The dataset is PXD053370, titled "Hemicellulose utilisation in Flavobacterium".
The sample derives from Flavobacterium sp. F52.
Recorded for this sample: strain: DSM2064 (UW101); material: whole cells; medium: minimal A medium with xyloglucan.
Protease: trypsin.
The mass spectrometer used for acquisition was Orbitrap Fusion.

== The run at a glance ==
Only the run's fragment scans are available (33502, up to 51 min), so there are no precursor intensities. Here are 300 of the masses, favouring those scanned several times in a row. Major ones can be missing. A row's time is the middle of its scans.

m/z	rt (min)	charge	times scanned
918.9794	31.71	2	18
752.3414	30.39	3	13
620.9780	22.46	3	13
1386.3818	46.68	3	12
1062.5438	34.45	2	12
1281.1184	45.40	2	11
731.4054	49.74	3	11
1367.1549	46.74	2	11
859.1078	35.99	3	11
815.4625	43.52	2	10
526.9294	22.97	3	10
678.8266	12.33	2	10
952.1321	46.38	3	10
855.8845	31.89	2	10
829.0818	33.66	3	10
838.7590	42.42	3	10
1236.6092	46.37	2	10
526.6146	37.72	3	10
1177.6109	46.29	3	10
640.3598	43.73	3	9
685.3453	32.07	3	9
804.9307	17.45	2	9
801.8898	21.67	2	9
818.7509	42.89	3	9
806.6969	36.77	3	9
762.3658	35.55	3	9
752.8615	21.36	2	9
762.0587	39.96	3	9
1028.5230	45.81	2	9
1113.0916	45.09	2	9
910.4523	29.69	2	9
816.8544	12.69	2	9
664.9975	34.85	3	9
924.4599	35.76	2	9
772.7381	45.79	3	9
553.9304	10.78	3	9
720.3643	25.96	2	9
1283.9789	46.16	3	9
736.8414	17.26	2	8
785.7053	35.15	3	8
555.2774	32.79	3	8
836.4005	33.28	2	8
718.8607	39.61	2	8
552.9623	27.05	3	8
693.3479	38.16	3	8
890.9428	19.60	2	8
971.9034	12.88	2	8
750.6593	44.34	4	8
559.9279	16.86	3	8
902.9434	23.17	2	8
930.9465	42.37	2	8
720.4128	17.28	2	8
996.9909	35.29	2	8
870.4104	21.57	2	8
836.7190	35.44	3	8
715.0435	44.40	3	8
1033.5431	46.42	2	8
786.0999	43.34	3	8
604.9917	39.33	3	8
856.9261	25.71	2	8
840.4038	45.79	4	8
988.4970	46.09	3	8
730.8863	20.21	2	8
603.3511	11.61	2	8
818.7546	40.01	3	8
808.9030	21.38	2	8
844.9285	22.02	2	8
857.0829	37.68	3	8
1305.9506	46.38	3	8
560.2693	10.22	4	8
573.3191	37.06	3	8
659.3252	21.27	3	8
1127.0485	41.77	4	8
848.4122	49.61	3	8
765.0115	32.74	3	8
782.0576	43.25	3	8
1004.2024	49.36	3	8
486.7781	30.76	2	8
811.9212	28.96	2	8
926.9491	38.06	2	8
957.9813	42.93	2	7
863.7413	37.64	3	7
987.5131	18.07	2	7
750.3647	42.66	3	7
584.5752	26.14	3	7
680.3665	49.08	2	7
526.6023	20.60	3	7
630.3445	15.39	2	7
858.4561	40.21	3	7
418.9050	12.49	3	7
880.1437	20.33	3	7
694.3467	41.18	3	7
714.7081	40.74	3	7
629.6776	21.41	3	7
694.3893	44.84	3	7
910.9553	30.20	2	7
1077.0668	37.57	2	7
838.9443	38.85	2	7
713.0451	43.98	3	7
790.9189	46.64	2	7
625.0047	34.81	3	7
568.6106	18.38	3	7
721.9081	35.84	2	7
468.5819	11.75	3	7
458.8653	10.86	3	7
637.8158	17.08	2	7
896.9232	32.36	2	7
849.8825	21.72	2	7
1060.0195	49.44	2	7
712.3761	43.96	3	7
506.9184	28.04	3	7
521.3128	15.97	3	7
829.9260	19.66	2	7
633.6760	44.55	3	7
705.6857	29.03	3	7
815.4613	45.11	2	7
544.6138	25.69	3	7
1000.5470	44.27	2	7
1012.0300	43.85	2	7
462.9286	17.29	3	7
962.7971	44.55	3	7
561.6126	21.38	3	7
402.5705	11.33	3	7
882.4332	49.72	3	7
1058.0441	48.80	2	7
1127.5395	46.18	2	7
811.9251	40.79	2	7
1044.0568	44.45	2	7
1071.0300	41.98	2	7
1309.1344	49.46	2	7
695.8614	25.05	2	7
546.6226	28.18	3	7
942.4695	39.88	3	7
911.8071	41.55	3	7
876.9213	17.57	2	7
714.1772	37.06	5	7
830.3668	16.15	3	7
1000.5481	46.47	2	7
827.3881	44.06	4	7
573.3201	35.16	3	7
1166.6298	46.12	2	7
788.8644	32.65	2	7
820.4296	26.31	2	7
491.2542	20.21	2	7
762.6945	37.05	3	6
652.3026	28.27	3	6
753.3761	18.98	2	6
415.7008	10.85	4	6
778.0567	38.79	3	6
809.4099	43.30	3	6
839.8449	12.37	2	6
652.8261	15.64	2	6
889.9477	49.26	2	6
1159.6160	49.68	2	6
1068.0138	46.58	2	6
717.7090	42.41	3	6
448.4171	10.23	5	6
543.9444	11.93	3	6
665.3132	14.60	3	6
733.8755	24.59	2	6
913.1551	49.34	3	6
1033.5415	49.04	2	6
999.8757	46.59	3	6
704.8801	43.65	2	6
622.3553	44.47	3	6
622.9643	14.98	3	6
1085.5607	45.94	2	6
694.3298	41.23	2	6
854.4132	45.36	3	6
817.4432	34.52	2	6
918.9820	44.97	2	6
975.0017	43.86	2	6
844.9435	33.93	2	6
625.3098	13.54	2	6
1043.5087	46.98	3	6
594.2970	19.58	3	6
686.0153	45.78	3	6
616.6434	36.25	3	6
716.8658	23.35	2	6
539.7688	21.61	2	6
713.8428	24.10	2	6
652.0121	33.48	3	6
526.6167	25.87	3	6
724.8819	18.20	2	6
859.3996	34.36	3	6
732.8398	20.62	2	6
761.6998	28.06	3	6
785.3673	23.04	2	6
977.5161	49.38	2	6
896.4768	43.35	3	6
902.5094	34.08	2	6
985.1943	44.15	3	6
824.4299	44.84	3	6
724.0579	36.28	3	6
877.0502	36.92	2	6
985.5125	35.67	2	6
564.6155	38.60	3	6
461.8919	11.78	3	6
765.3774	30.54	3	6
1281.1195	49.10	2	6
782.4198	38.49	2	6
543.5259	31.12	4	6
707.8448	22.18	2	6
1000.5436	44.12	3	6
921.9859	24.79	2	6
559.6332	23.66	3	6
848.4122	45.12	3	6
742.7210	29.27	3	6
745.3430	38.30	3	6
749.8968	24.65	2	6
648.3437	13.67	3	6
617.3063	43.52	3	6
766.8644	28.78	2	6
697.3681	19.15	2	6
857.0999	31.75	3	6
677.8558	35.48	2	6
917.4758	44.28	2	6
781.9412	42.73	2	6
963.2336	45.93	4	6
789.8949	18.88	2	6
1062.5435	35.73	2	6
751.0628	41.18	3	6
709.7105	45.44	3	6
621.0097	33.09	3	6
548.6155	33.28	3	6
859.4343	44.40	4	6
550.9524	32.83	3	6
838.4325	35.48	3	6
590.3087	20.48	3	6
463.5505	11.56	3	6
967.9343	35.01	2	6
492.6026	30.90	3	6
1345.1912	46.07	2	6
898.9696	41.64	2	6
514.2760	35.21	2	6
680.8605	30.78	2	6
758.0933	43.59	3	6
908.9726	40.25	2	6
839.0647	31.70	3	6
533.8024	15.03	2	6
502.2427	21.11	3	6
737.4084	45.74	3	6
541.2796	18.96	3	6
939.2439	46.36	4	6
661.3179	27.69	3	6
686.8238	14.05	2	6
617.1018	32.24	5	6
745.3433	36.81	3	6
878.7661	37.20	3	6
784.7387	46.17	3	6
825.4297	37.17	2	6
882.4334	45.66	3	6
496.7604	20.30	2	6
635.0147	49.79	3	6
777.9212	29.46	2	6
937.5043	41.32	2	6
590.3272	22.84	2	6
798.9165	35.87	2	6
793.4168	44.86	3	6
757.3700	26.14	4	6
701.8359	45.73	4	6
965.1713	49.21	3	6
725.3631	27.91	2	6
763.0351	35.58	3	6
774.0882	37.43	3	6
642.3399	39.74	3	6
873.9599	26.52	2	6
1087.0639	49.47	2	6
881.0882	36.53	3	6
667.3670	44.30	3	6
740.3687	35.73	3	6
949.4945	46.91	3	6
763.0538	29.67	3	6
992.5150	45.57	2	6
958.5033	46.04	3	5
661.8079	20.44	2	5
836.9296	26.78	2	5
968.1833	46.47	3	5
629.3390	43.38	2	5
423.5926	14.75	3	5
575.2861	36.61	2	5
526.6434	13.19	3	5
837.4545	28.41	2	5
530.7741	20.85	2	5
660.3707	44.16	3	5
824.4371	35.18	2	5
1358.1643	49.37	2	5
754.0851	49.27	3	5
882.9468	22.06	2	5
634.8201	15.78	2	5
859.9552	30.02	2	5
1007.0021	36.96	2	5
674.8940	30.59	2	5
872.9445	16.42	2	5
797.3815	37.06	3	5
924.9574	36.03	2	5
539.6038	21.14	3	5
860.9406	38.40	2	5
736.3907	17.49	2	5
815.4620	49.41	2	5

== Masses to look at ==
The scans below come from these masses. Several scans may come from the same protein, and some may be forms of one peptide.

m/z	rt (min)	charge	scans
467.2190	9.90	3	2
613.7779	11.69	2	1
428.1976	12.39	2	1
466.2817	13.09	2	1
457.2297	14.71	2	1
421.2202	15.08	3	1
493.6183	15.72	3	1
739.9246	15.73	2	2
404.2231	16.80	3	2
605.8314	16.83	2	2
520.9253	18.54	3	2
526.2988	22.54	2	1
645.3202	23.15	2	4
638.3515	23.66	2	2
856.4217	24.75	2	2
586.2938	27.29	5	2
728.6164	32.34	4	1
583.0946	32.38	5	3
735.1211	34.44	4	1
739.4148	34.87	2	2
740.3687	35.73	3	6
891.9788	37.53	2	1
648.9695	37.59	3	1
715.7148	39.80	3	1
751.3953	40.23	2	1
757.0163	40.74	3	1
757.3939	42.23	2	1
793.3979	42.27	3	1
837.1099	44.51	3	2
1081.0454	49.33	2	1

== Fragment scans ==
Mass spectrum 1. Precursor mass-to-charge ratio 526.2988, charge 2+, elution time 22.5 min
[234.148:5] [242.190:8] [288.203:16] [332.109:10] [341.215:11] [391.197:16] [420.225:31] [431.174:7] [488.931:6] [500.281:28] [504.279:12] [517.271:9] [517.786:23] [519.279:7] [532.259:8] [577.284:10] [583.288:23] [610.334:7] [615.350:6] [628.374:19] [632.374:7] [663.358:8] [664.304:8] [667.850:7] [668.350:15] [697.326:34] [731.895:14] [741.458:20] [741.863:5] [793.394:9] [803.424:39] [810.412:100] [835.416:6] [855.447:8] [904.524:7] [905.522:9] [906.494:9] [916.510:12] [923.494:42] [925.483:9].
Call: KILNYWSK
Match confidence: near certain
Also possible: none found
What each peak is: 810.412 [y6], 923.494 [y7], 697.326 [y5], 420.225 [y3], 517.786 [p-NH3^2+], 583.288 [y4], 391.197 [internal LNY], 504.279 [internal ILNY], 793.394 [y6-NH3], 242.190 [b2], 632.374 [b5], 615.350 [b5-NH3], 234.148 [y2]
Probably co-isolated: IKDTDVYIKPDIR/3 at m/z 525.96, with 288.203 [y2], 500.281 [y4], 628.374 [y5], 741.458 [y6], 835.416 [b7], 904.524 [y7]

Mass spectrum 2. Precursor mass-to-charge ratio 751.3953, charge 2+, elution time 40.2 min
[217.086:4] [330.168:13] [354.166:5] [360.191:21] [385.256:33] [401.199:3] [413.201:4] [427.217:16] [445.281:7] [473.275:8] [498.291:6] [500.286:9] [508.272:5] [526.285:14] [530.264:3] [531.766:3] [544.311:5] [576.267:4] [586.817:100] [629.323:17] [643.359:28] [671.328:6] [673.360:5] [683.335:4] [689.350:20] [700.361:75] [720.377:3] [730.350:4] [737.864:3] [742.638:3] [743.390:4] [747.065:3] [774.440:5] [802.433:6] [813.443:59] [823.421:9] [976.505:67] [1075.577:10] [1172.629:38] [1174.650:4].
Call: TDLPVYIAEDPLR
Match confidence: near certain
Also possible: none found
Source protein: Cell shape-determining protein MreB (mreB, A0A1G5AZ94, Flavobacterium anhuiense)
What each peak is: 586.817 [y10^2+], 700.361 [y6], 976.505 [y8], 813.443 [y7], 1172.629 [y10], 385.256 [y3], 643.359 [y11^2+], 360.191 [internal PVY], 689.350 [b6], 629.323 [y5], 427.217 [b4], 526.285 [b5], 330.168 [b3], 1075.577 [y9], 500.286 [y4], 473.275 [internal LPVY], 802.433 [b7], 498.291 [a5], 774.440 [a7], 508.272 [b5-H2O], 544.311 [internal PVYIA], 683.335 [y6-NH3]

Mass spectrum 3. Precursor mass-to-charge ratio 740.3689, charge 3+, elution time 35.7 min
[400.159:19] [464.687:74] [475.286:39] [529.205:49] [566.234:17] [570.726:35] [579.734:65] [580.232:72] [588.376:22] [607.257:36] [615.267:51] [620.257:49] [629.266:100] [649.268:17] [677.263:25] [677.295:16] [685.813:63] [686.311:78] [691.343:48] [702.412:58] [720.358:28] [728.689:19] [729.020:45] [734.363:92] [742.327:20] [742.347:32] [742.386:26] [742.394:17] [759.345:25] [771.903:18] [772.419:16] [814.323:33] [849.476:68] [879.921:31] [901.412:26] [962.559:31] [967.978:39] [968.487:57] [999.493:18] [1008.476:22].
Call: FHDNYHNETVIFNIGITGK
Match confidence: near certain
Also possible: none found
What each peak is: 629.266 [b10^2+], 734.363 [p-H2O^3+], 686.311 [b11^2+ iso1], 464.687 [b7^2+], 580.232 [b9^2+ iso1], 849.476 [y8], 579.734 [b9^2+], 685.813 [b11^2+], 702.412 [y7], 968.487 [y17^2+ iso1], 620.257 [b10-H2O^2+], 529.205 [b8^2+], 691.343 [y18^3+], 475.286 [y5], 967.978 [y17^2+], 570.726 [b9-H2O^2+], 814.323 [b6], 962.559 [y9], 901.412 [b15^2+], 677.263 [b5], 759.345 [b12^2+], 588.376 [y6], 1008.476 [b17^2+], 400.159 [b3], 771.903 [y14^2+], 649.268 [a5], 677.295 [b11-NH3^2+]

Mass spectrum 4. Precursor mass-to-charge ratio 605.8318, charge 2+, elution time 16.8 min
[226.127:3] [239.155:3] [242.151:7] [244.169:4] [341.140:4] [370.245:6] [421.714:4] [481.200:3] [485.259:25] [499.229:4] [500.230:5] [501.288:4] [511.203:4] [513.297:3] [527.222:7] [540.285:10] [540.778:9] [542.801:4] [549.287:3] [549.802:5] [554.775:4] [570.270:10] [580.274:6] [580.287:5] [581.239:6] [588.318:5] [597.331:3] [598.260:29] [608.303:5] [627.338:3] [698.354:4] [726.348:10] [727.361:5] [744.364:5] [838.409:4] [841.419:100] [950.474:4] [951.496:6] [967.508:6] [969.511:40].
Call: IQKPENWAPK
Match confidence: near certain
Also possible: none found
What each peak is: 841.419 [y7], 969.511 [y8], 598.260 [internal PENWA], 485.259 [y8^2+], 726.348 [y6-H2O], 540.285 [y9-H2O^2+], 540.778 [y9-NH3^2+], 242.151 [b2], 527.222 [internal PENW], 967.508 [b8], 370.245 [b3], 951.496 [y8-H2O], 744.364 [y6], 501.288 [y4], 244.169 [y2], 950.474 [b8-NH3], 597.331 [p-NH3^2+], 549.287 [y9^2+]

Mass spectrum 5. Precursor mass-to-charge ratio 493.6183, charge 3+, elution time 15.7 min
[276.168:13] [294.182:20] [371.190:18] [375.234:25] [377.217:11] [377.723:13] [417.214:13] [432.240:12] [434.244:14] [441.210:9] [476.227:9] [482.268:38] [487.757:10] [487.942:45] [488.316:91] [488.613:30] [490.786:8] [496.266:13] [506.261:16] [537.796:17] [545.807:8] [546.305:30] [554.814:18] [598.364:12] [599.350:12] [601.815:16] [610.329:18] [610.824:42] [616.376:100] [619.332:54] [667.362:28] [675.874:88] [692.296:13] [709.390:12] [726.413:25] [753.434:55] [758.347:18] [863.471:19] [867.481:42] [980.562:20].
Call: KLEQINHQLVTR
Match confidence: near certain
Also possible: none found
What each peak is: 616.376 [y5], 488.316 [y4], 675.874 [y11^2+], 753.434 [y6], 619.332 [y10^2+], 487.942 [p-NH3^3+], 610.824 [y10-NH3^2+], 867.481 [y7], 482.268 [b4-NH3], 546.305 [y9-NH3^2+], 667.362 [y11-NH3^2+], 375.234 [y3], 726.413 [b6], 980.562 [y8], 863.471 [b7], 554.814 [y9^2+], 610.329 [y10-H2O^2+], 371.190 [internal LEQ], 434.244 [y7^2+], 276.168 [y2], 496.266 [b8^2+], 709.390 [b6-NH3], 599.350 [y5-NH3], 432.240 [b7^2+], 598.364 [y5-H2O], 377.217 [y6^2+], 487.757 [b8-NH3^2+], 490.786 [y8^2+], 545.807 [y9-H2O^2+]

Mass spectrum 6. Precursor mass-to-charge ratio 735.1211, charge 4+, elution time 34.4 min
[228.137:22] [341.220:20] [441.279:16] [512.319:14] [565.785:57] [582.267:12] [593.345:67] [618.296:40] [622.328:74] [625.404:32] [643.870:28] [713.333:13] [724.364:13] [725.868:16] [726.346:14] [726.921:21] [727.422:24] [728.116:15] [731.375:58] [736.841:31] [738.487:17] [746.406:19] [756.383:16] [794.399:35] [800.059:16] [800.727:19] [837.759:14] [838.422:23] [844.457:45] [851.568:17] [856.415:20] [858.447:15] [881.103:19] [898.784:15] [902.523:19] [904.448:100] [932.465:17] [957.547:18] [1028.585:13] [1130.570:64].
Call: no reliable match

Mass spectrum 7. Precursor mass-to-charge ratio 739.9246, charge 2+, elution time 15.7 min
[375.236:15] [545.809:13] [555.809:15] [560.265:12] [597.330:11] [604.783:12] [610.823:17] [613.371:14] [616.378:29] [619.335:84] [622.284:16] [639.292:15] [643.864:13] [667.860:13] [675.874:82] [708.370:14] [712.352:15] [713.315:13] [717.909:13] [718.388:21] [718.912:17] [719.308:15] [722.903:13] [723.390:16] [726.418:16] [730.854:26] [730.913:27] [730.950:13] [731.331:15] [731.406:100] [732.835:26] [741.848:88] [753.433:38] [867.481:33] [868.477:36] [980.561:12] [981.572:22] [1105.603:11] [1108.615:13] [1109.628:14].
Same neutral mass as scan 5, in a different charge state and at about the same time. Recurring here: that scan's b6, y3, y5, y6, y7, y8, y10^2+ and y11^2+.
Call: KLEQINHQLVTR
Match confidence: near certain
Also possible: none found
What each peak is: 731.406 [p-NH3^2+], 619.335 [y10^2+], 675.874 [y11^2+], 753.433 [y6], 868.477 [y7 iso1], 867.481 [y7], 616.378 [y5], 730.913 [p-H2O^2+], 610.823 [y10-NH3^2+], 726.418 [b6], 375.236 [y3], 643.864 [b11-H2O^2+], 1108.615 [y9], 545.809 [y9-H2O^2+], 980.561 [y8]

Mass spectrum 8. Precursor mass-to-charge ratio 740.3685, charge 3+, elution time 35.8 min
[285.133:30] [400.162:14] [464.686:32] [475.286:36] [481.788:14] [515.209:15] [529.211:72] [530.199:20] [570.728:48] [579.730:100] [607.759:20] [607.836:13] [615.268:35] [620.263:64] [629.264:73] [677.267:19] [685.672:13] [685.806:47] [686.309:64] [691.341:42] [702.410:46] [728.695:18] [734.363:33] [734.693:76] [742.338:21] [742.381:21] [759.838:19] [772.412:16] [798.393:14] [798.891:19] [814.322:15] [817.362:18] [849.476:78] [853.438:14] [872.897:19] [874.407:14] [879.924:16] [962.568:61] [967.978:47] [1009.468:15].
The same precursor as scan 3 and at about the same time. Shared peaks include scan 3's b10^2+, b11^2+, y5, y7, y8, y9, y17^2+ and y18^3+.
Call: FHDNYHNETVIFNIGITGK
Match confidence: near certain
Also possible: none found
What each peak is: 579.730 [b9^2+], 849.476 [y8], 734.693 [p-NH3^3+], 629.264 [b10^2+], 529.211 [b8^2+], 620.263 [b10-H2O^2+], 686.309 [b11^2+ iso1], 962.568 [y9], 570.728 [b9-H2O^2+], 685.806 [b11^2+], 967.978 [y17^2+], 702.410 [y7], 691.341 [y18^3+], 475.286 [y5], 734.363 [p-H2O^3+], 464.686 [b7^2+], 285.133 [b2], 530.199 [internal HDNY], 677.267 [b5], 872.897 [b14^2+], 814.322 [b6], 481.788 [y9^2+], 853.438 [y15^2+], 400.162 [b3]

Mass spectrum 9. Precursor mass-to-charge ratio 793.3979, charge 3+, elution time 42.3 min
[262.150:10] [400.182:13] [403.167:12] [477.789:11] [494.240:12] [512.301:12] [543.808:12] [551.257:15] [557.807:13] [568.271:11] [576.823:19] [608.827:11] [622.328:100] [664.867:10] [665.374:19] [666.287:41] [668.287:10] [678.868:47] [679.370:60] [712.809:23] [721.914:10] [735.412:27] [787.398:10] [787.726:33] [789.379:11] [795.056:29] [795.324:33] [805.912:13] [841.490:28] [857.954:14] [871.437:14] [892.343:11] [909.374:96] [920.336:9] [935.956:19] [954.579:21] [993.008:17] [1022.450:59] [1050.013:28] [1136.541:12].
Call: LAGFKPAGVIC[Carbamidomethyl]EILNEDGTMSR
Match confidence: near certain
Also possible: none found
Source protein: 3,4-dihydroxy-2-butanone 4-phosphate synthase (ribB, A0ABY0LL99, Flavobacterium anhuiense)
What each peak is: 622.328 [b12^2+], 909.374 [y8], 679.370 [b13^2+ iso1], 1022.450 [y9], 678.868 [b13^2+], 666.287 [y6], 787.726 [p-NH3^3+], 795.324 [y7], 1050.013 [b20-H2O^2+], 841.490 [b9], 735.412 [b14^2+], 712.809 [y12^2+], 954.579 [b10], 551.257 [y5], 557.807 [b11^2+], 494.240 [y4], 477.789 [b10^2+], 892.343 [y8-NH3], 568.271 [y10^2+], 787.398 [p-H2O^3+], 262.150 [y2]

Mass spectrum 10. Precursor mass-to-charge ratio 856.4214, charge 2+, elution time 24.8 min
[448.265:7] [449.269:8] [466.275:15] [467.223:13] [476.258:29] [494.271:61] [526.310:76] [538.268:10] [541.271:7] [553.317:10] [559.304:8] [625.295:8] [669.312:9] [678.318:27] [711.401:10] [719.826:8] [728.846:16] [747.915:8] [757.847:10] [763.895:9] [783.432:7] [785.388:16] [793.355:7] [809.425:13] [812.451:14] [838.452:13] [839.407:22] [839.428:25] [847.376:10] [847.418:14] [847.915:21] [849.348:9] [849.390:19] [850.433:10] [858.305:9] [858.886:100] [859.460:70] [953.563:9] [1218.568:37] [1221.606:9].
Call: AAITHPAFDEAENAVR
Match confidence: very likely
Also possible: none found
What each peak is: 494.271 [b5], 1218.568 [y11], 476.258 [b5-H2O], 678.318 [y12^2+], 847.915 [p-NH3^2+], 785.388 [y14^2+], 728.846 [y13^2+], 466.275 [a5], 847.418 [p-H2O^2+], 809.425 [b8], 669.312 [y12-H2O^2+], 719.826 [b14^2+]

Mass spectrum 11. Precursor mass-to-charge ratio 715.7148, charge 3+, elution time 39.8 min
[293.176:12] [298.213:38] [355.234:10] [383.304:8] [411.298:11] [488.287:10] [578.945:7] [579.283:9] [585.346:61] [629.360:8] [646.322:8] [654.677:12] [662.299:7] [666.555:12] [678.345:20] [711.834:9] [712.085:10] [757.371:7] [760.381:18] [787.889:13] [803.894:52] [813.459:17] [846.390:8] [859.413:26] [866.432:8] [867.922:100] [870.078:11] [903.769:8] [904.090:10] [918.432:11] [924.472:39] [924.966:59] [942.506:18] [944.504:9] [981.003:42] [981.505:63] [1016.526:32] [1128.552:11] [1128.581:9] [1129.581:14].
Call: IALIQSDLYWEDIPANRK
Match confidence: near certain
Also possible: none found
What each peak is: 867.922 [y14^2+], 981.505 [y16^2+ iso1], 585.346 [y5], 924.966 [y15^2+ iso1], 803.894 [y13^2+], 981.003 [y16^2+], 924.472 [y15^2+], 298.213 [b3], 1016.526 [y17^2+], 859.413 [y14-NH3^2+], 942.506 [y8], 760.381 [y12^2+], 813.459 [y7], 293.176 [y5^2+], 411.298 [b4], 355.234 [internal LIQ], 488.287 [y4], 1128.581 [y9], 646.322 [y10^2+]

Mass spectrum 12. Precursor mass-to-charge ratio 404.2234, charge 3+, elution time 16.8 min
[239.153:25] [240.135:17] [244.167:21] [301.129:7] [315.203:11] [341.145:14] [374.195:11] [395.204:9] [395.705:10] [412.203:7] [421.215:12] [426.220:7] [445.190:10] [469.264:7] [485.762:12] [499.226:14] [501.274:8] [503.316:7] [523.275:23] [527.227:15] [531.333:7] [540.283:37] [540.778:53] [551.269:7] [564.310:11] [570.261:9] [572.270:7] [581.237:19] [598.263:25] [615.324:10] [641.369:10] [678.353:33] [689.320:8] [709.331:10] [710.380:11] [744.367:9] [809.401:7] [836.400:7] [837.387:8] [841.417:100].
Same neutral mass as scan 4, in a different charge state and at about the same time. Shared peaks include scan 4's y2, y6 and y7.
Call: IQKPENWAPK
Match confidence: near certain
Also possible: none found
What each peak is: 841.417 [y7], 540.778 [y9-NH3^2+], 540.283 [y9-H2O^2+], 598.263 [internal PENWA], 244.167 [y2], 527.227 [internal PENW], 341.145 [internal PEN], 421.215 [y7^2+], 710.380 [b6], 315.203 [y3], 615.324 [y5], 744.367 [y6], 501.274 [y4], 301.129 [internal NW], 412.203 [y7-H2O^2+]

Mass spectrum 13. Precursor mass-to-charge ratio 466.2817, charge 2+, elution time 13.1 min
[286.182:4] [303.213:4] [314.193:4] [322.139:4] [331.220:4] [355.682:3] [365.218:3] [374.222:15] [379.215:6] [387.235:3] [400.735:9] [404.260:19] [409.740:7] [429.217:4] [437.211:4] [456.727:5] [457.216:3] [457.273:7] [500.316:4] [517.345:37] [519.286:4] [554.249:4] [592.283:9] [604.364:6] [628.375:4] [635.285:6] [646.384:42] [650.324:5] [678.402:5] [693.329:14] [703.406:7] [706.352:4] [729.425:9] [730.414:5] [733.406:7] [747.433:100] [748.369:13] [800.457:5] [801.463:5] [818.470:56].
Call: LATELTKR
Match confidence: very likely
Also possible: none found
Source protein: Large ribosomal subunit protein uL29 (rpmC, A0A1G5J796, Flavobacterium anhuiense)
What each peak is: 747.433 [y6], 818.470 [y7], 646.384 [y5], 517.345 [y4], 404.260 [y3], 374.222 [y6^2+], 400.735 [y7-H2O^2+], 729.425 [y6-H2O], 409.740 [y7^2+], 457.273 [p-H2O^2+], 730.414 [y6-NH3], 800.457 [y7-H2O], 500.316 [y4-NH3], 628.375 [y5-H2O], 303.213 [y2], 387.235 [y3-NH3], 365.218 [y6-H2O^2+]

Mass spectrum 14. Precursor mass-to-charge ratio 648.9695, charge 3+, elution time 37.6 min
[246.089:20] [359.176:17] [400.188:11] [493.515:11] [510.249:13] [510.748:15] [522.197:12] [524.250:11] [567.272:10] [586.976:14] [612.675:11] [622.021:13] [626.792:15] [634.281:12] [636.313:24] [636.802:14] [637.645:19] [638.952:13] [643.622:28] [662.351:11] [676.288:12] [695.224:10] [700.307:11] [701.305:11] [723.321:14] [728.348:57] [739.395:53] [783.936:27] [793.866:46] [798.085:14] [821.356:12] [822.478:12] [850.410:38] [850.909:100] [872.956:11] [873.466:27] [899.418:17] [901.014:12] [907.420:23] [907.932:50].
Call: MNLMWNTDKEYMAGLK
Match confidence: very likely
Also possible: none found
Source protein: Copper-resistance protein, CopA family (SAMN02927916_3768, A0ABY0M0C3, Flavobacterium anhuiense)
What each peak is: 728.348 [y12^2+], 793.866 [y13^2+], 850.410 [y14^2+], 246.089 [b2], 359.176 [b3], 626.792 [y11-NH3^2+], 676.288 [b5], 567.272 [y14^3+]

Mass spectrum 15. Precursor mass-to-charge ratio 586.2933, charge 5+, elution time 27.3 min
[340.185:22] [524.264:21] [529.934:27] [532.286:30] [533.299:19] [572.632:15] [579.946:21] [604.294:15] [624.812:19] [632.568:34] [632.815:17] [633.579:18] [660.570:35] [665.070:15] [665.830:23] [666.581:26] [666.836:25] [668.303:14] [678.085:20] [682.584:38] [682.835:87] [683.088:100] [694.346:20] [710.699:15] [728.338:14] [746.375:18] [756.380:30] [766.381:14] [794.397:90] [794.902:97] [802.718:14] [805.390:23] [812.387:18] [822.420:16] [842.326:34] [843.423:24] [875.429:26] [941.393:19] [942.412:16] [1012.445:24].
Call: SLAELM[Oxidation]HEDVAKPEITGSKDDLTHFK
Match confidence: very likely
Also possible: none found
What each peak is: 794.902 [y14^2+ iso1], 794.397 [y14^2+], 532.286 [y4], 756.380 [y20^3+], 529.934 [y14^3+], 875.429 [y7], 805.390 [y21^3+], 340.185 [internal PEI], 624.812 [y11^2+], 710.699 [y19^3+], 572.632 [y15^3+]

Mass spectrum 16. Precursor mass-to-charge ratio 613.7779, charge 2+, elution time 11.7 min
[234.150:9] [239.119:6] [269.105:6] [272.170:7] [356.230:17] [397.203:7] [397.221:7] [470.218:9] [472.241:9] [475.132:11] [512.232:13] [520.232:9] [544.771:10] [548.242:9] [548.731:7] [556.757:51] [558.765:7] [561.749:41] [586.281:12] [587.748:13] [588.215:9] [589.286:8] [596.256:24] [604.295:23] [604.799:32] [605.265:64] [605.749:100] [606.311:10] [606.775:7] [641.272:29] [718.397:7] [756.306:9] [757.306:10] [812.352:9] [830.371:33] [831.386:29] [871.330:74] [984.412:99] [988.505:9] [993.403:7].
Call: NKIDDEDYSK
Match confidence: near certain
Also possible: none found
What each peak is: 984.412 [y8], 871.330 [y7], 605.265 [p-NH3^2+], 556.757 [y9^2+], 641.272 [y5], 356.230 [b3], 512.232 [y4], 586.281 [b5], 475.132 [internal DDED], 756.306 [y6], 812.352 [b7-H2O], 472.241 [internal KIDD], 548.242 [y9-NH3^2+], 397.203 [y3], 993.403 [b8]

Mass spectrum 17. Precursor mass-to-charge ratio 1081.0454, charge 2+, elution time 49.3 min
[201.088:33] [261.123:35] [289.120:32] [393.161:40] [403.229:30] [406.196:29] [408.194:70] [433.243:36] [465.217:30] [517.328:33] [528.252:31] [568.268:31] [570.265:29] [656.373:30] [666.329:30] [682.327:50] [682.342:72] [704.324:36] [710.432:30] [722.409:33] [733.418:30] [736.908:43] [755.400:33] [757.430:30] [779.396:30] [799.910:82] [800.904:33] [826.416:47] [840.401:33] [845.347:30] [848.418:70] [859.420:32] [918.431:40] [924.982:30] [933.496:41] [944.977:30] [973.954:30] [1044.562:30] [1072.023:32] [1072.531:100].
Call: MIYWVFSEAVTGGNISSVAK as its M+2 isotope
Match confidence: long shot
Also possible: none found
What each peak is: 408.194 [b3], 933.496 [y10], 840.401 [b6], 757.430 [y8-H2O]

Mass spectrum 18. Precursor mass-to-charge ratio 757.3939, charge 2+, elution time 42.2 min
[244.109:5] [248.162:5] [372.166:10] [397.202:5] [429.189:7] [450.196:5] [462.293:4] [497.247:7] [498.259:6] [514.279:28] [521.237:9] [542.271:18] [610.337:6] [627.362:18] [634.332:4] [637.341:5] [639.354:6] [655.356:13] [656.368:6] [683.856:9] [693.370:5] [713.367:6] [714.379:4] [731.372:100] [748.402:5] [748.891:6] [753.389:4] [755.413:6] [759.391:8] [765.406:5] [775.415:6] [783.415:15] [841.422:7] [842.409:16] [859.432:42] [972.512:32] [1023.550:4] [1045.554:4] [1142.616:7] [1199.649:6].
Call: AGWGGLLQPLADGMK
Match confidence: near certain
Also possible: none found
Source protein: NADH-quinone oxidoreductase subunit H (nqo8, A0AAC9CYH9, Flavobacterium anhuiense)
What each peak is: 731.372 [y7], 859.432 [y8], 972.512 [y9], 514.279 [a6], 627.362 [a7], 542.271 [b6], 842.409 [y8-NH3], 783.415 [b8], 655.356 [b7], 372.166 [b4], 521.237 [y5], 429.189 [b5], 1142.616 [y11], 841.422 [y8-H2O], 755.413 [a8], 1199.649 [y12], 713.367 [y7-H2O], 748.891 [p-NH3^2+], 693.370 [y13^2+], 748.402 [p-H2O^2+], 450.196 [y4], 765.406 [b8-H2O], 244.109 [internal GW], 637.341 [b7-H2O], 634.332 [y6]

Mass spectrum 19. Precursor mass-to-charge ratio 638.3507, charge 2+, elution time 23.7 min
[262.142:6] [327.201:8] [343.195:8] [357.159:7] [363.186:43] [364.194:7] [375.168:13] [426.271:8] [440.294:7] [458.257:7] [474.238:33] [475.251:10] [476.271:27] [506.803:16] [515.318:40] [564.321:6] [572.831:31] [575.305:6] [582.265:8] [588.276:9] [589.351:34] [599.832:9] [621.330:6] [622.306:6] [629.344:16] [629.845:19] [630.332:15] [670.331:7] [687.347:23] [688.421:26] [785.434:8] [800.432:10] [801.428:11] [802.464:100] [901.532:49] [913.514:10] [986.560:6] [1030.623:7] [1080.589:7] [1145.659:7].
Call: MDKVNVLITDK
Match confidence: near certain
Also possible: none found
What each peak is: 802.464 [y7], 901.532 [y8], 363.186 [y3], 515.318 [y9^2+], 589.351 [y5], 474.238 [b4], 572.831 [y10^2+], 476.271 [y4], 688.421 [y6], 687.347 [b6], 629.845 [p-H2O^2+ iso1], 629.344 [p-H2O^2+], 506.803 [y9-NH3^2+], 375.168 [b3], 913.514 [b8], 800.432 [b7], 588.276 [b5], 327.201 [internal NVL], 426.271 [internal VNVL], 343.195 [internal DKV], 785.434 [y7-NH3], 357.159 [b3-H2O], 458.257 [y4-H2O], 564.321 [y10-NH3^2+], 262.142 [y2]

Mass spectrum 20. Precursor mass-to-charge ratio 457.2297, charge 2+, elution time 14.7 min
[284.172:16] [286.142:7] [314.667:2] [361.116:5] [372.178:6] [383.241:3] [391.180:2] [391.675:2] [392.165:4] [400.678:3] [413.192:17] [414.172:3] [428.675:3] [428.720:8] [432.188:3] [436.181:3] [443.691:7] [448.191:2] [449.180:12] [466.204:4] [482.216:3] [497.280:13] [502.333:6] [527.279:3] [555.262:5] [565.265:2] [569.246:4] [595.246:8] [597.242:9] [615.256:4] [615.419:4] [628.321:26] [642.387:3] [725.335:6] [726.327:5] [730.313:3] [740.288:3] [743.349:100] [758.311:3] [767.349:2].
Call: GLDMNVHK
Match confidence: near certain
Also possible: none found
Source protein: Alpha-1,2-mannosidase (NU08_3710, A0A444VUP0, Flavobacterium anhuiense)
What each peak is: 743.349 [y6], 628.321 [y5], 284.172 [y2], 497.280 [y4], 428.720 [y7^2+], 286.142 [b3], 725.335 [y6-H2O], 372.178 [y6^2+], 361.116 [internal DMN], 726.327 [y6-NH3], 383.241 [y3], 482.216 [internal MNVH], 767.349 [b7], 314.667 [y5^2+]

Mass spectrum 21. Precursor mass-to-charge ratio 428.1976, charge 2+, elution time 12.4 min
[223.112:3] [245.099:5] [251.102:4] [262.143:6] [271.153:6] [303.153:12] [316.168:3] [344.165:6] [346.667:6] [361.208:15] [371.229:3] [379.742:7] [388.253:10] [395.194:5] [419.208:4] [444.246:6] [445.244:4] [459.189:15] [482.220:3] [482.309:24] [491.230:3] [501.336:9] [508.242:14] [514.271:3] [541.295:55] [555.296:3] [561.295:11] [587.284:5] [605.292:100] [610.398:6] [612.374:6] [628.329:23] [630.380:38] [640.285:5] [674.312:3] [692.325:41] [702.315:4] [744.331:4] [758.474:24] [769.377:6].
Call: YSPM[Oxidation]VDK
Match confidence: near certain
Also possible: none found
What each peak is: 605.292 [y5], 541.295 [y5-CH4SO], 692.325 [y6], 628.329 [y6-CH4SO], 361.208 [y3], 459.189 [internal PM[Oxidation]VD], 508.242 [y4], 303.153 [y5^2+], 444.246 [y4-CH4SO], 271.153 [y5-CH4SO^2+], 262.143 [y2], 346.667 [y6^2+], 344.165 [internal PM[Oxidation]V], 587.284 [y5-H2O], 251.102 [b2], 223.112 [a2], 674.312 [y6-H2O]

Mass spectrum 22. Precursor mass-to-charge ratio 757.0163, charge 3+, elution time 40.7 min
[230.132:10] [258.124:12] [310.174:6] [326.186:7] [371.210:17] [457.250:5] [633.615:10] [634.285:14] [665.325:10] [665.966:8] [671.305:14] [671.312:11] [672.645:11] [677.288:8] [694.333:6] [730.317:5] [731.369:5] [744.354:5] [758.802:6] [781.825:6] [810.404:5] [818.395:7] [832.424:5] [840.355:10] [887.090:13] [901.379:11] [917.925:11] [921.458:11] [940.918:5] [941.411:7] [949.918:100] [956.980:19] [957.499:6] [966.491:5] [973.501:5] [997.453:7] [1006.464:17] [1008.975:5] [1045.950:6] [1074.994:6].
Call: WALPGPMTM[Oxidation]VDTLYDDHYK
Match confidence: toss-up
Also possible: WALPGPM[Oxidation]TMVDTLYDDHYK [long shot]
What each peak is (top candidate): 949.918 [y16^2+], 371.210 [b3], 1006.464 [y17^2+], 258.124 [b2], 917.925 [y16-CH4SO^2+], 671.312 [y17^3+], 633.615 [y16^3+], 840.355 [y6], 230.132 [a2], 677.288 [y5], 941.411 [y16-NH3^2+], 997.453 [y17-H2O^2+], 310.174 [y2], 940.918 [y16-H2O^2+]

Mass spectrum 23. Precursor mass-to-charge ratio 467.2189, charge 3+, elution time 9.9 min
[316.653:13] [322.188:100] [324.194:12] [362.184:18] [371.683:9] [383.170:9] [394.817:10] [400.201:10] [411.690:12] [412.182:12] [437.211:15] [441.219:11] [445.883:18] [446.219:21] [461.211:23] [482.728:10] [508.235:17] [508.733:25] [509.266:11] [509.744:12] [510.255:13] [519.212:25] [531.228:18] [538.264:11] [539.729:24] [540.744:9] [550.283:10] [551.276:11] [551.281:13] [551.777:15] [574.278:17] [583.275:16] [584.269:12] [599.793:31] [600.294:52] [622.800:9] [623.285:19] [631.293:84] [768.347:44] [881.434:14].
Call: HPM[Oxidation]HLHGHDFR
Match confidence: near certain
Also possible: none found
Source protein: Copper-resistance protein, CopA family (SAMN02927916_3768, A0ABY0M0C3, Flavobacterium anhuiense)
What each peak is: 322.188 [y2], 631.293 [y5], 768.347 [y6], 519.212 [b4], 539.729 [b9^2+], 461.211 [p-H2O^3+], 446.219 [p-CH4SO^3+ iso1], 623.285 [y10-NH3^2+], 445.883 [p-CH4SO^3+], 574.278 [y4], 583.275 [y9^2+], 437.211 [y3], 881.434 [y7], 316.653 [b5^2+], 509.744 [y8^2+], 441.219 [y7^2+], 622.800 [y10-H2O^2+]

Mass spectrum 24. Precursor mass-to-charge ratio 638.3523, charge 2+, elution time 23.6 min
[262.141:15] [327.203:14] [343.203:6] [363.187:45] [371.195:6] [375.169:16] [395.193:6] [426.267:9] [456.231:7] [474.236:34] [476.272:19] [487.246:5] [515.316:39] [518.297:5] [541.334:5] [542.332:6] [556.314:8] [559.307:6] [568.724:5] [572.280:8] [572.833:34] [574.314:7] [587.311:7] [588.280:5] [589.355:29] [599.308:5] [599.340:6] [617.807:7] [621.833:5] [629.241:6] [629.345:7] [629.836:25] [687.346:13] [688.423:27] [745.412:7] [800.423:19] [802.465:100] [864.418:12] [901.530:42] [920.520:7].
The same precursor as scan 19 and at about the same time. Recurring here: that scan's y3, y4, y5, y6, y7, y8, y9^2+ and y10^2+.
Call: MDKVNVLITDK
Match confidence: near certain
Also possible: none found
What each peak is: 802.465 [y7], 363.187 [y3], 901.530 [y8], 515.316 [y9^2+], 572.833 [y10^2+], 474.236 [b4], 589.355 [y5], 688.423 [y6], 629.836 [p-NH3^2+], 476.272 [y4], 800.423 [b7], 375.169 [b3], 262.141 [y2], 327.203 [internal NVL], 687.346 [b6], 426.267 [internal VNVL], 629.345 [p-H2O^2+], 456.231 [b4-H2O], 588.280 [b5]

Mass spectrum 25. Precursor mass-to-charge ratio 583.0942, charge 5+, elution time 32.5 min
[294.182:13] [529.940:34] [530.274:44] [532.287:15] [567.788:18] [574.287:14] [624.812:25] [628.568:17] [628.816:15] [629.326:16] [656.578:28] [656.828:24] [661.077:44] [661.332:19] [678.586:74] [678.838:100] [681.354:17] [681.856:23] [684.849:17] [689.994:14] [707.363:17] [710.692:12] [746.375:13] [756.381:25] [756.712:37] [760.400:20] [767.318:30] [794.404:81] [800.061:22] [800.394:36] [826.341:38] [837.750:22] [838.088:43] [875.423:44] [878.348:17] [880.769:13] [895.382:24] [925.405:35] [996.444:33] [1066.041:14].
Compared with scan 15, this peptide measures about 16.00 Da lighter. The peaks in common include scan 15's y4, y7, y11^2+, y14^2+, y14^3+ and y19^3+. Shifted by that mass, divided by the ion's charge: scan 15's y21^3+ to 800.061.
Call: SLAELMHEDVAKPEITGSKDDLTHFK
Match confidence: near certain
Also possible: none found
What each peak is: 794.404 [y14^2+], 875.423 [y7], 530.274 [y14^3+ iso1], 838.088 [y22^3+ iso1], 800.394 [y21^3+ iso1], 529.940 [y14^3+], 624.812 [y11^2+], 681.856 [y12^2+ iso1], 837.750 [y22^3+], 800.061 [y21^3+], 760.400 [y6], 681.354 [y12^2+], 532.287 [y4], 574.287 [y10^2+], 880.769 [y23^3+], 294.182 [y2], 710.692 [y19^3+]

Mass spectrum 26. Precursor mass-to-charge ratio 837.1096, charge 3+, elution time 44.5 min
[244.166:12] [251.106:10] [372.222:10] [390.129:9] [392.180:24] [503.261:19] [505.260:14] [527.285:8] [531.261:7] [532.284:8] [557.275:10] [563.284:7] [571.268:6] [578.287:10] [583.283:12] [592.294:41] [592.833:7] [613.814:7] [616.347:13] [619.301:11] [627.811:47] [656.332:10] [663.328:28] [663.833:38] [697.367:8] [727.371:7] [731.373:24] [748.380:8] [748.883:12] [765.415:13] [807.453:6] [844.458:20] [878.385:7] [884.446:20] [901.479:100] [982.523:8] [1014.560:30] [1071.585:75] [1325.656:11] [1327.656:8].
Call: EVYLIHEPMAAAIGIGIDIMQPK
Match confidence: likely
Also possible: EVYLIHEPMAAAIGIGLDIMQPK [long shot]
Source protein: Cell shape-determining protein MreB (mreB, A0A1G5AZ94, Flavobacterium anhuiense)
What each peak is (top candidate): 901.479 [y8], 1071.585 [y10], 627.811 [b11^2+], 592.294 [b10^2+], 663.833 [b12^2+ iso1], 1014.560 [y9], 663.328 [b12^2+], 731.373 [y6], 392.180 [b3], 884.446 [b7], 844.458 [y7], 503.261 [y4], 505.260 [b4], 616.347 [y5], 244.166 [y2], 583.283 [b10-H2O^2+], 748.883 [b14^2+ iso1], 1325.656 [b12], 372.222 [y3], 527.285 [y10-H2O^2+], 748.380 [b14^2+], 592.833 [y11^2+]

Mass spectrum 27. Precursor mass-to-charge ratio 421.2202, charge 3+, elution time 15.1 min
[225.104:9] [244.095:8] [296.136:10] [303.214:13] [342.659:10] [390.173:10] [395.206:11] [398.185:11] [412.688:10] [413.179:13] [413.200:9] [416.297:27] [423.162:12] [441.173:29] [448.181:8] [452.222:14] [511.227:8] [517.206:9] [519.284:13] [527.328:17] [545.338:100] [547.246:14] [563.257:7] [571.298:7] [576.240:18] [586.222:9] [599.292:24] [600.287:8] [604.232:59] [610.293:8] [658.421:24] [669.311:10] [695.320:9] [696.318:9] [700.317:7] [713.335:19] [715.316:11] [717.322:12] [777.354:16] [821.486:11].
Call: SHSEYIELKR
Match confidence: near certain
Also possible: none found
What each peak is: 545.338 [y4], 604.232 [b5], 441.173 [b4], 416.297 [y3], 658.421 [y5], 576.240 [a5], 527.328 [y4-H2O], 413.179 [a4], 303.214 [y2], 519.284 [y8^2+], 423.162 [b4-H2O], 717.322 [b6], 821.486 [y6], 586.222 [b5-H2O], 517.206 [internal HSEY]

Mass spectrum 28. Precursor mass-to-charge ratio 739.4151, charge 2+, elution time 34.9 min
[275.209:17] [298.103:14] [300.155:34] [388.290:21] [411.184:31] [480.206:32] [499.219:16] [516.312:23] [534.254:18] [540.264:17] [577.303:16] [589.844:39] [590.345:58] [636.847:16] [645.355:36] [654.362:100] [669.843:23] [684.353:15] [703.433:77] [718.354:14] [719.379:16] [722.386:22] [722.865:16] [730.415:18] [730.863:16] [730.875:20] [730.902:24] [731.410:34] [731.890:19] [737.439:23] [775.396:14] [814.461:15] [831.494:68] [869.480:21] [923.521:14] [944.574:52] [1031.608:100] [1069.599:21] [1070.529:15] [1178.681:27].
Call: GLEFSLQSDIIKK
Match confidence: near certain
Also possible: none found
What each peak is: 654.362 [y11^2+], 1031.608 [y9], 703.433 [y6], 831.494 [y7], 944.574 [y8], 589.844 [y10^2+], 645.355 [y11-H2O^2+], 300.155 [b3], 731.410 [p-NH3^2+ iso1], 1178.681 [y10], 730.902 [p-NH3^2+], 516.312 [y9^2+], 388.290 [y3], 730.415 [p-H2O^2+], 534.254 [b5], 275.209 [y2], 814.461 [y7-NH3], 775.396 [b7]

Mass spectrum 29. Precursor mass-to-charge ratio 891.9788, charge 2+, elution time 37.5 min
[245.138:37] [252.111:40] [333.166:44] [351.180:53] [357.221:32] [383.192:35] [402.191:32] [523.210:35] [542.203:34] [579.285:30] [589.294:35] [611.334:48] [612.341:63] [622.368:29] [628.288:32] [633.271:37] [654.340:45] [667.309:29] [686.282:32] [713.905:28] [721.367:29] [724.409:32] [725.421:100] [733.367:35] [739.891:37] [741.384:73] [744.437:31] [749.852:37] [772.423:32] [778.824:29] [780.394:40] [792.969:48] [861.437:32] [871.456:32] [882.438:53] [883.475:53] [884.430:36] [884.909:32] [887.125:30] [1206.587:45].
Call: HNVLFIADEVQTGIAR
Match confidence: very likely
Also possible: none found
Source protein: ornithine aminotransferase (SAMN02927916_2659, A0ABY0LT65, Flavobacterium anhuiense)
What each peak is: 351.180 [b3], 883.475 [p-NH3^2+], 611.334 [b5], 333.166 [b3-H2O], 252.111 [b2], 744.437 [y7]

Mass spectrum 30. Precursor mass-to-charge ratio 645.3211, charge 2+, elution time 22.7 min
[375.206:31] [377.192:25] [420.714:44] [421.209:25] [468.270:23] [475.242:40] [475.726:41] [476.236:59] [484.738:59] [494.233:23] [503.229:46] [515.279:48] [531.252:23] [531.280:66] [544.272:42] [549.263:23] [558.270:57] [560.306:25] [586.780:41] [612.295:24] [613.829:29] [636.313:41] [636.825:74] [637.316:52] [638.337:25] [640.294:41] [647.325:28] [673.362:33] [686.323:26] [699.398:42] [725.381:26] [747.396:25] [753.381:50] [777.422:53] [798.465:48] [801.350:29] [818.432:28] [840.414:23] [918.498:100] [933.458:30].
Call: HLDHHLSQFGV
Match confidence: near certain
Also possible: none found
What each peak is: 484.738 [b8^2+], 558.270 [b9^2+], 753.381 [b6], 503.229 [b4], 420.714 [b7^2+], 586.780 [b10^2+], 636.313 [p-H2O^2+], 475.726 [b8-H2O^2+], 640.294 [b5], 475.242 [a4], 725.381 [a6], 377.192 [b6^2+], 612.295 [a5], 549.263 [b9-H2O^2+], 840.414 [b7]

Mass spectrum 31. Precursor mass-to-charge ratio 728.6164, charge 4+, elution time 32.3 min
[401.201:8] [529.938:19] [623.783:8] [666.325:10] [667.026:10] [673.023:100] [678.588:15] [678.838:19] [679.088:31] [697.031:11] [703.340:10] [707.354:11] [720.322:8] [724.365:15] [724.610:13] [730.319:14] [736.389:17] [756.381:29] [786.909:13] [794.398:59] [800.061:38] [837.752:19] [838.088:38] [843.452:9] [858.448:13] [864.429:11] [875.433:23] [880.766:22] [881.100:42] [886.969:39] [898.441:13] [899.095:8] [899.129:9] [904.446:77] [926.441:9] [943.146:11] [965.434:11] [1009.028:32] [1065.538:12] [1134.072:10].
Same neutral mass as scan 25, at another charge and at about the same time. The peaks in common include scan 25's y7, y14^2+, y14^3+, y21^3+, y22^3+ and y23^3+.
Call: SLAELMHEDVAKPEITGSKDDLTHFK
Match confidence: very likely
Also possible: none found
What each peak is: 904.446 [y24^3+], 794.398 [y14^2+], 881.100 [y23^3+ iso1], 838.088 [y22^3+ iso1], 800.061 [y21^3+], 679.088 [y24^4+ iso2], 875.433 [y7], 880.766 [y23^3+], 678.838 [y24^4+ iso1], 837.752 [y22^3+], 529.938 [y14^3+], 724.365 [p-NH3^4+], 678.588 [y24^4+], 724.610 [p-NH3^4+ iso1], 858.448 [y15^2+], 1065.538 [y19^2+], 1134.072 [y20^2+], 401.201 [b4]

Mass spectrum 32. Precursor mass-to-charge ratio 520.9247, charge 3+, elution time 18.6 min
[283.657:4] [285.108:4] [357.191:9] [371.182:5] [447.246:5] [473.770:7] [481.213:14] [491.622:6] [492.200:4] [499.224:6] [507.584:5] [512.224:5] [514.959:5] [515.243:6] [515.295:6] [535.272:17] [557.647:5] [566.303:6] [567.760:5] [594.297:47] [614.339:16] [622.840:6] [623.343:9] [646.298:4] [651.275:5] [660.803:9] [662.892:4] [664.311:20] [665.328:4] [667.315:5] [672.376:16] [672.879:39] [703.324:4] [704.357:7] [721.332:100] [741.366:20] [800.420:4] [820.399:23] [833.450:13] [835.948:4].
Call: TQHNLFVGESTAEK
Match confidence: very likely
Also possible: none found
Source protein: Cell shape-determining protein MreB (mreB, A0A1G5AZ94, Flavobacterium anhuiense)
What each peak is: 721.332 [y7], 594.297 [b5], 820.399 [y8], 664.311 [y6], 741.366 [b6], 535.272 [y5], 481.213 [b4], 566.303 [a5], 515.243 [p-NH3^3+], 371.182 [b6^2+], 703.324 [y7-H2O], 646.298 [y6-H2O]

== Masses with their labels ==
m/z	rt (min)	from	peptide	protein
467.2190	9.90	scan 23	HPM[Oxidation]HLHGHDFR	Copper-resistance protein, CopA family (A0ABY0M0C3)
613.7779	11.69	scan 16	NKIDDEDYSK	-
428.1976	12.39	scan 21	YSPM[Oxidation]VDK	-
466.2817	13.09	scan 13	LATELTKR	rpmC
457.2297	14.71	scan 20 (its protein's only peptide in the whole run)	GLDMNVHK	Alpha-1,2-mannosidase (A0A444VUP0) (rests on one peptide)
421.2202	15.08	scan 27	SHSEYIELKR	-
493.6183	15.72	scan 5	KLEQINHQLVTR	-
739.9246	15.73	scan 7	KLEQINHQLVTR	-
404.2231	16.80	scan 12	IQKPENWAPK	-
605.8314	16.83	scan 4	IQKPENWAPK	-
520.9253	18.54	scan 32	TQHNLFVGESTAEK	mreB
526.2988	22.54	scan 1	KILNYWSK	-
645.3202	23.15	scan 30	HLDHHLSQFGV	-
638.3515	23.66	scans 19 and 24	MDKVNVLITDK	-
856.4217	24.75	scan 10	AAITHPAFDEAENAVR	-
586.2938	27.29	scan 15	SLAELM[Oxidation]HEDVAKPEITGSKDDLTHFK	-
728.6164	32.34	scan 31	SLAELMHEDVAKPEITGSKDDLTHFK	-
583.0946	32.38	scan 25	SLAELMHEDVAKPEITGSKDDLTHFK	-
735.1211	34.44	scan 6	unknown	-
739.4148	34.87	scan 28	GLEFSLQSDIIKK	-
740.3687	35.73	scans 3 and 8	FHDNYHNETVIFNIGITGK	-
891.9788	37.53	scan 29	HNVLFIADEVQTGIAR	ornithine aminotransferase (A0ABY0LT65)
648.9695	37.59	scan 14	MNLMWNTDKEYMAGLK	Copper-resistance protein, CopA family (A0ABY0M0C3)
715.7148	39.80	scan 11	IALIQSDLYWEDIPANRK	-
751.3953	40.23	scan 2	TDLPVYIAEDPLR	mreB
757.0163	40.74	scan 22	WALPGPMTM[Oxidation]VDTLYDDHYK (site uncertain)	-
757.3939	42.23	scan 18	AGWGGLLQPLADGMK	nqo8
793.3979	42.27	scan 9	LAGFKPAGVIC[Carbamidomethyl]EILNEDGTMSR	ribB
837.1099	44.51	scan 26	EVYLIHEPMAAAIGIGIDIMQPK (I or L uncertain)	mreB
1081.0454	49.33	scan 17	MIYWVFSEAVTGGNISSVAK as its M+2 isotope (only a guess)	-

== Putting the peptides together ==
- Scans 2, 26 and 32: 3 peptides of Cell shape-determining protein MreB (mreB, A0A1G5AZ94, Flavobacterium anhuiense). These scans cover residues 132-154, 199-212 and 308-320 of its 342 residues.
- Scans 14 and 23: 2 peptides of Copper-resistance protein, CopA family (SAMN02927916_3768, A0ABY0M0C3, Flavobacterium anhuiense). These scans cover residues 482-492 and 705-720 of its 747 residues.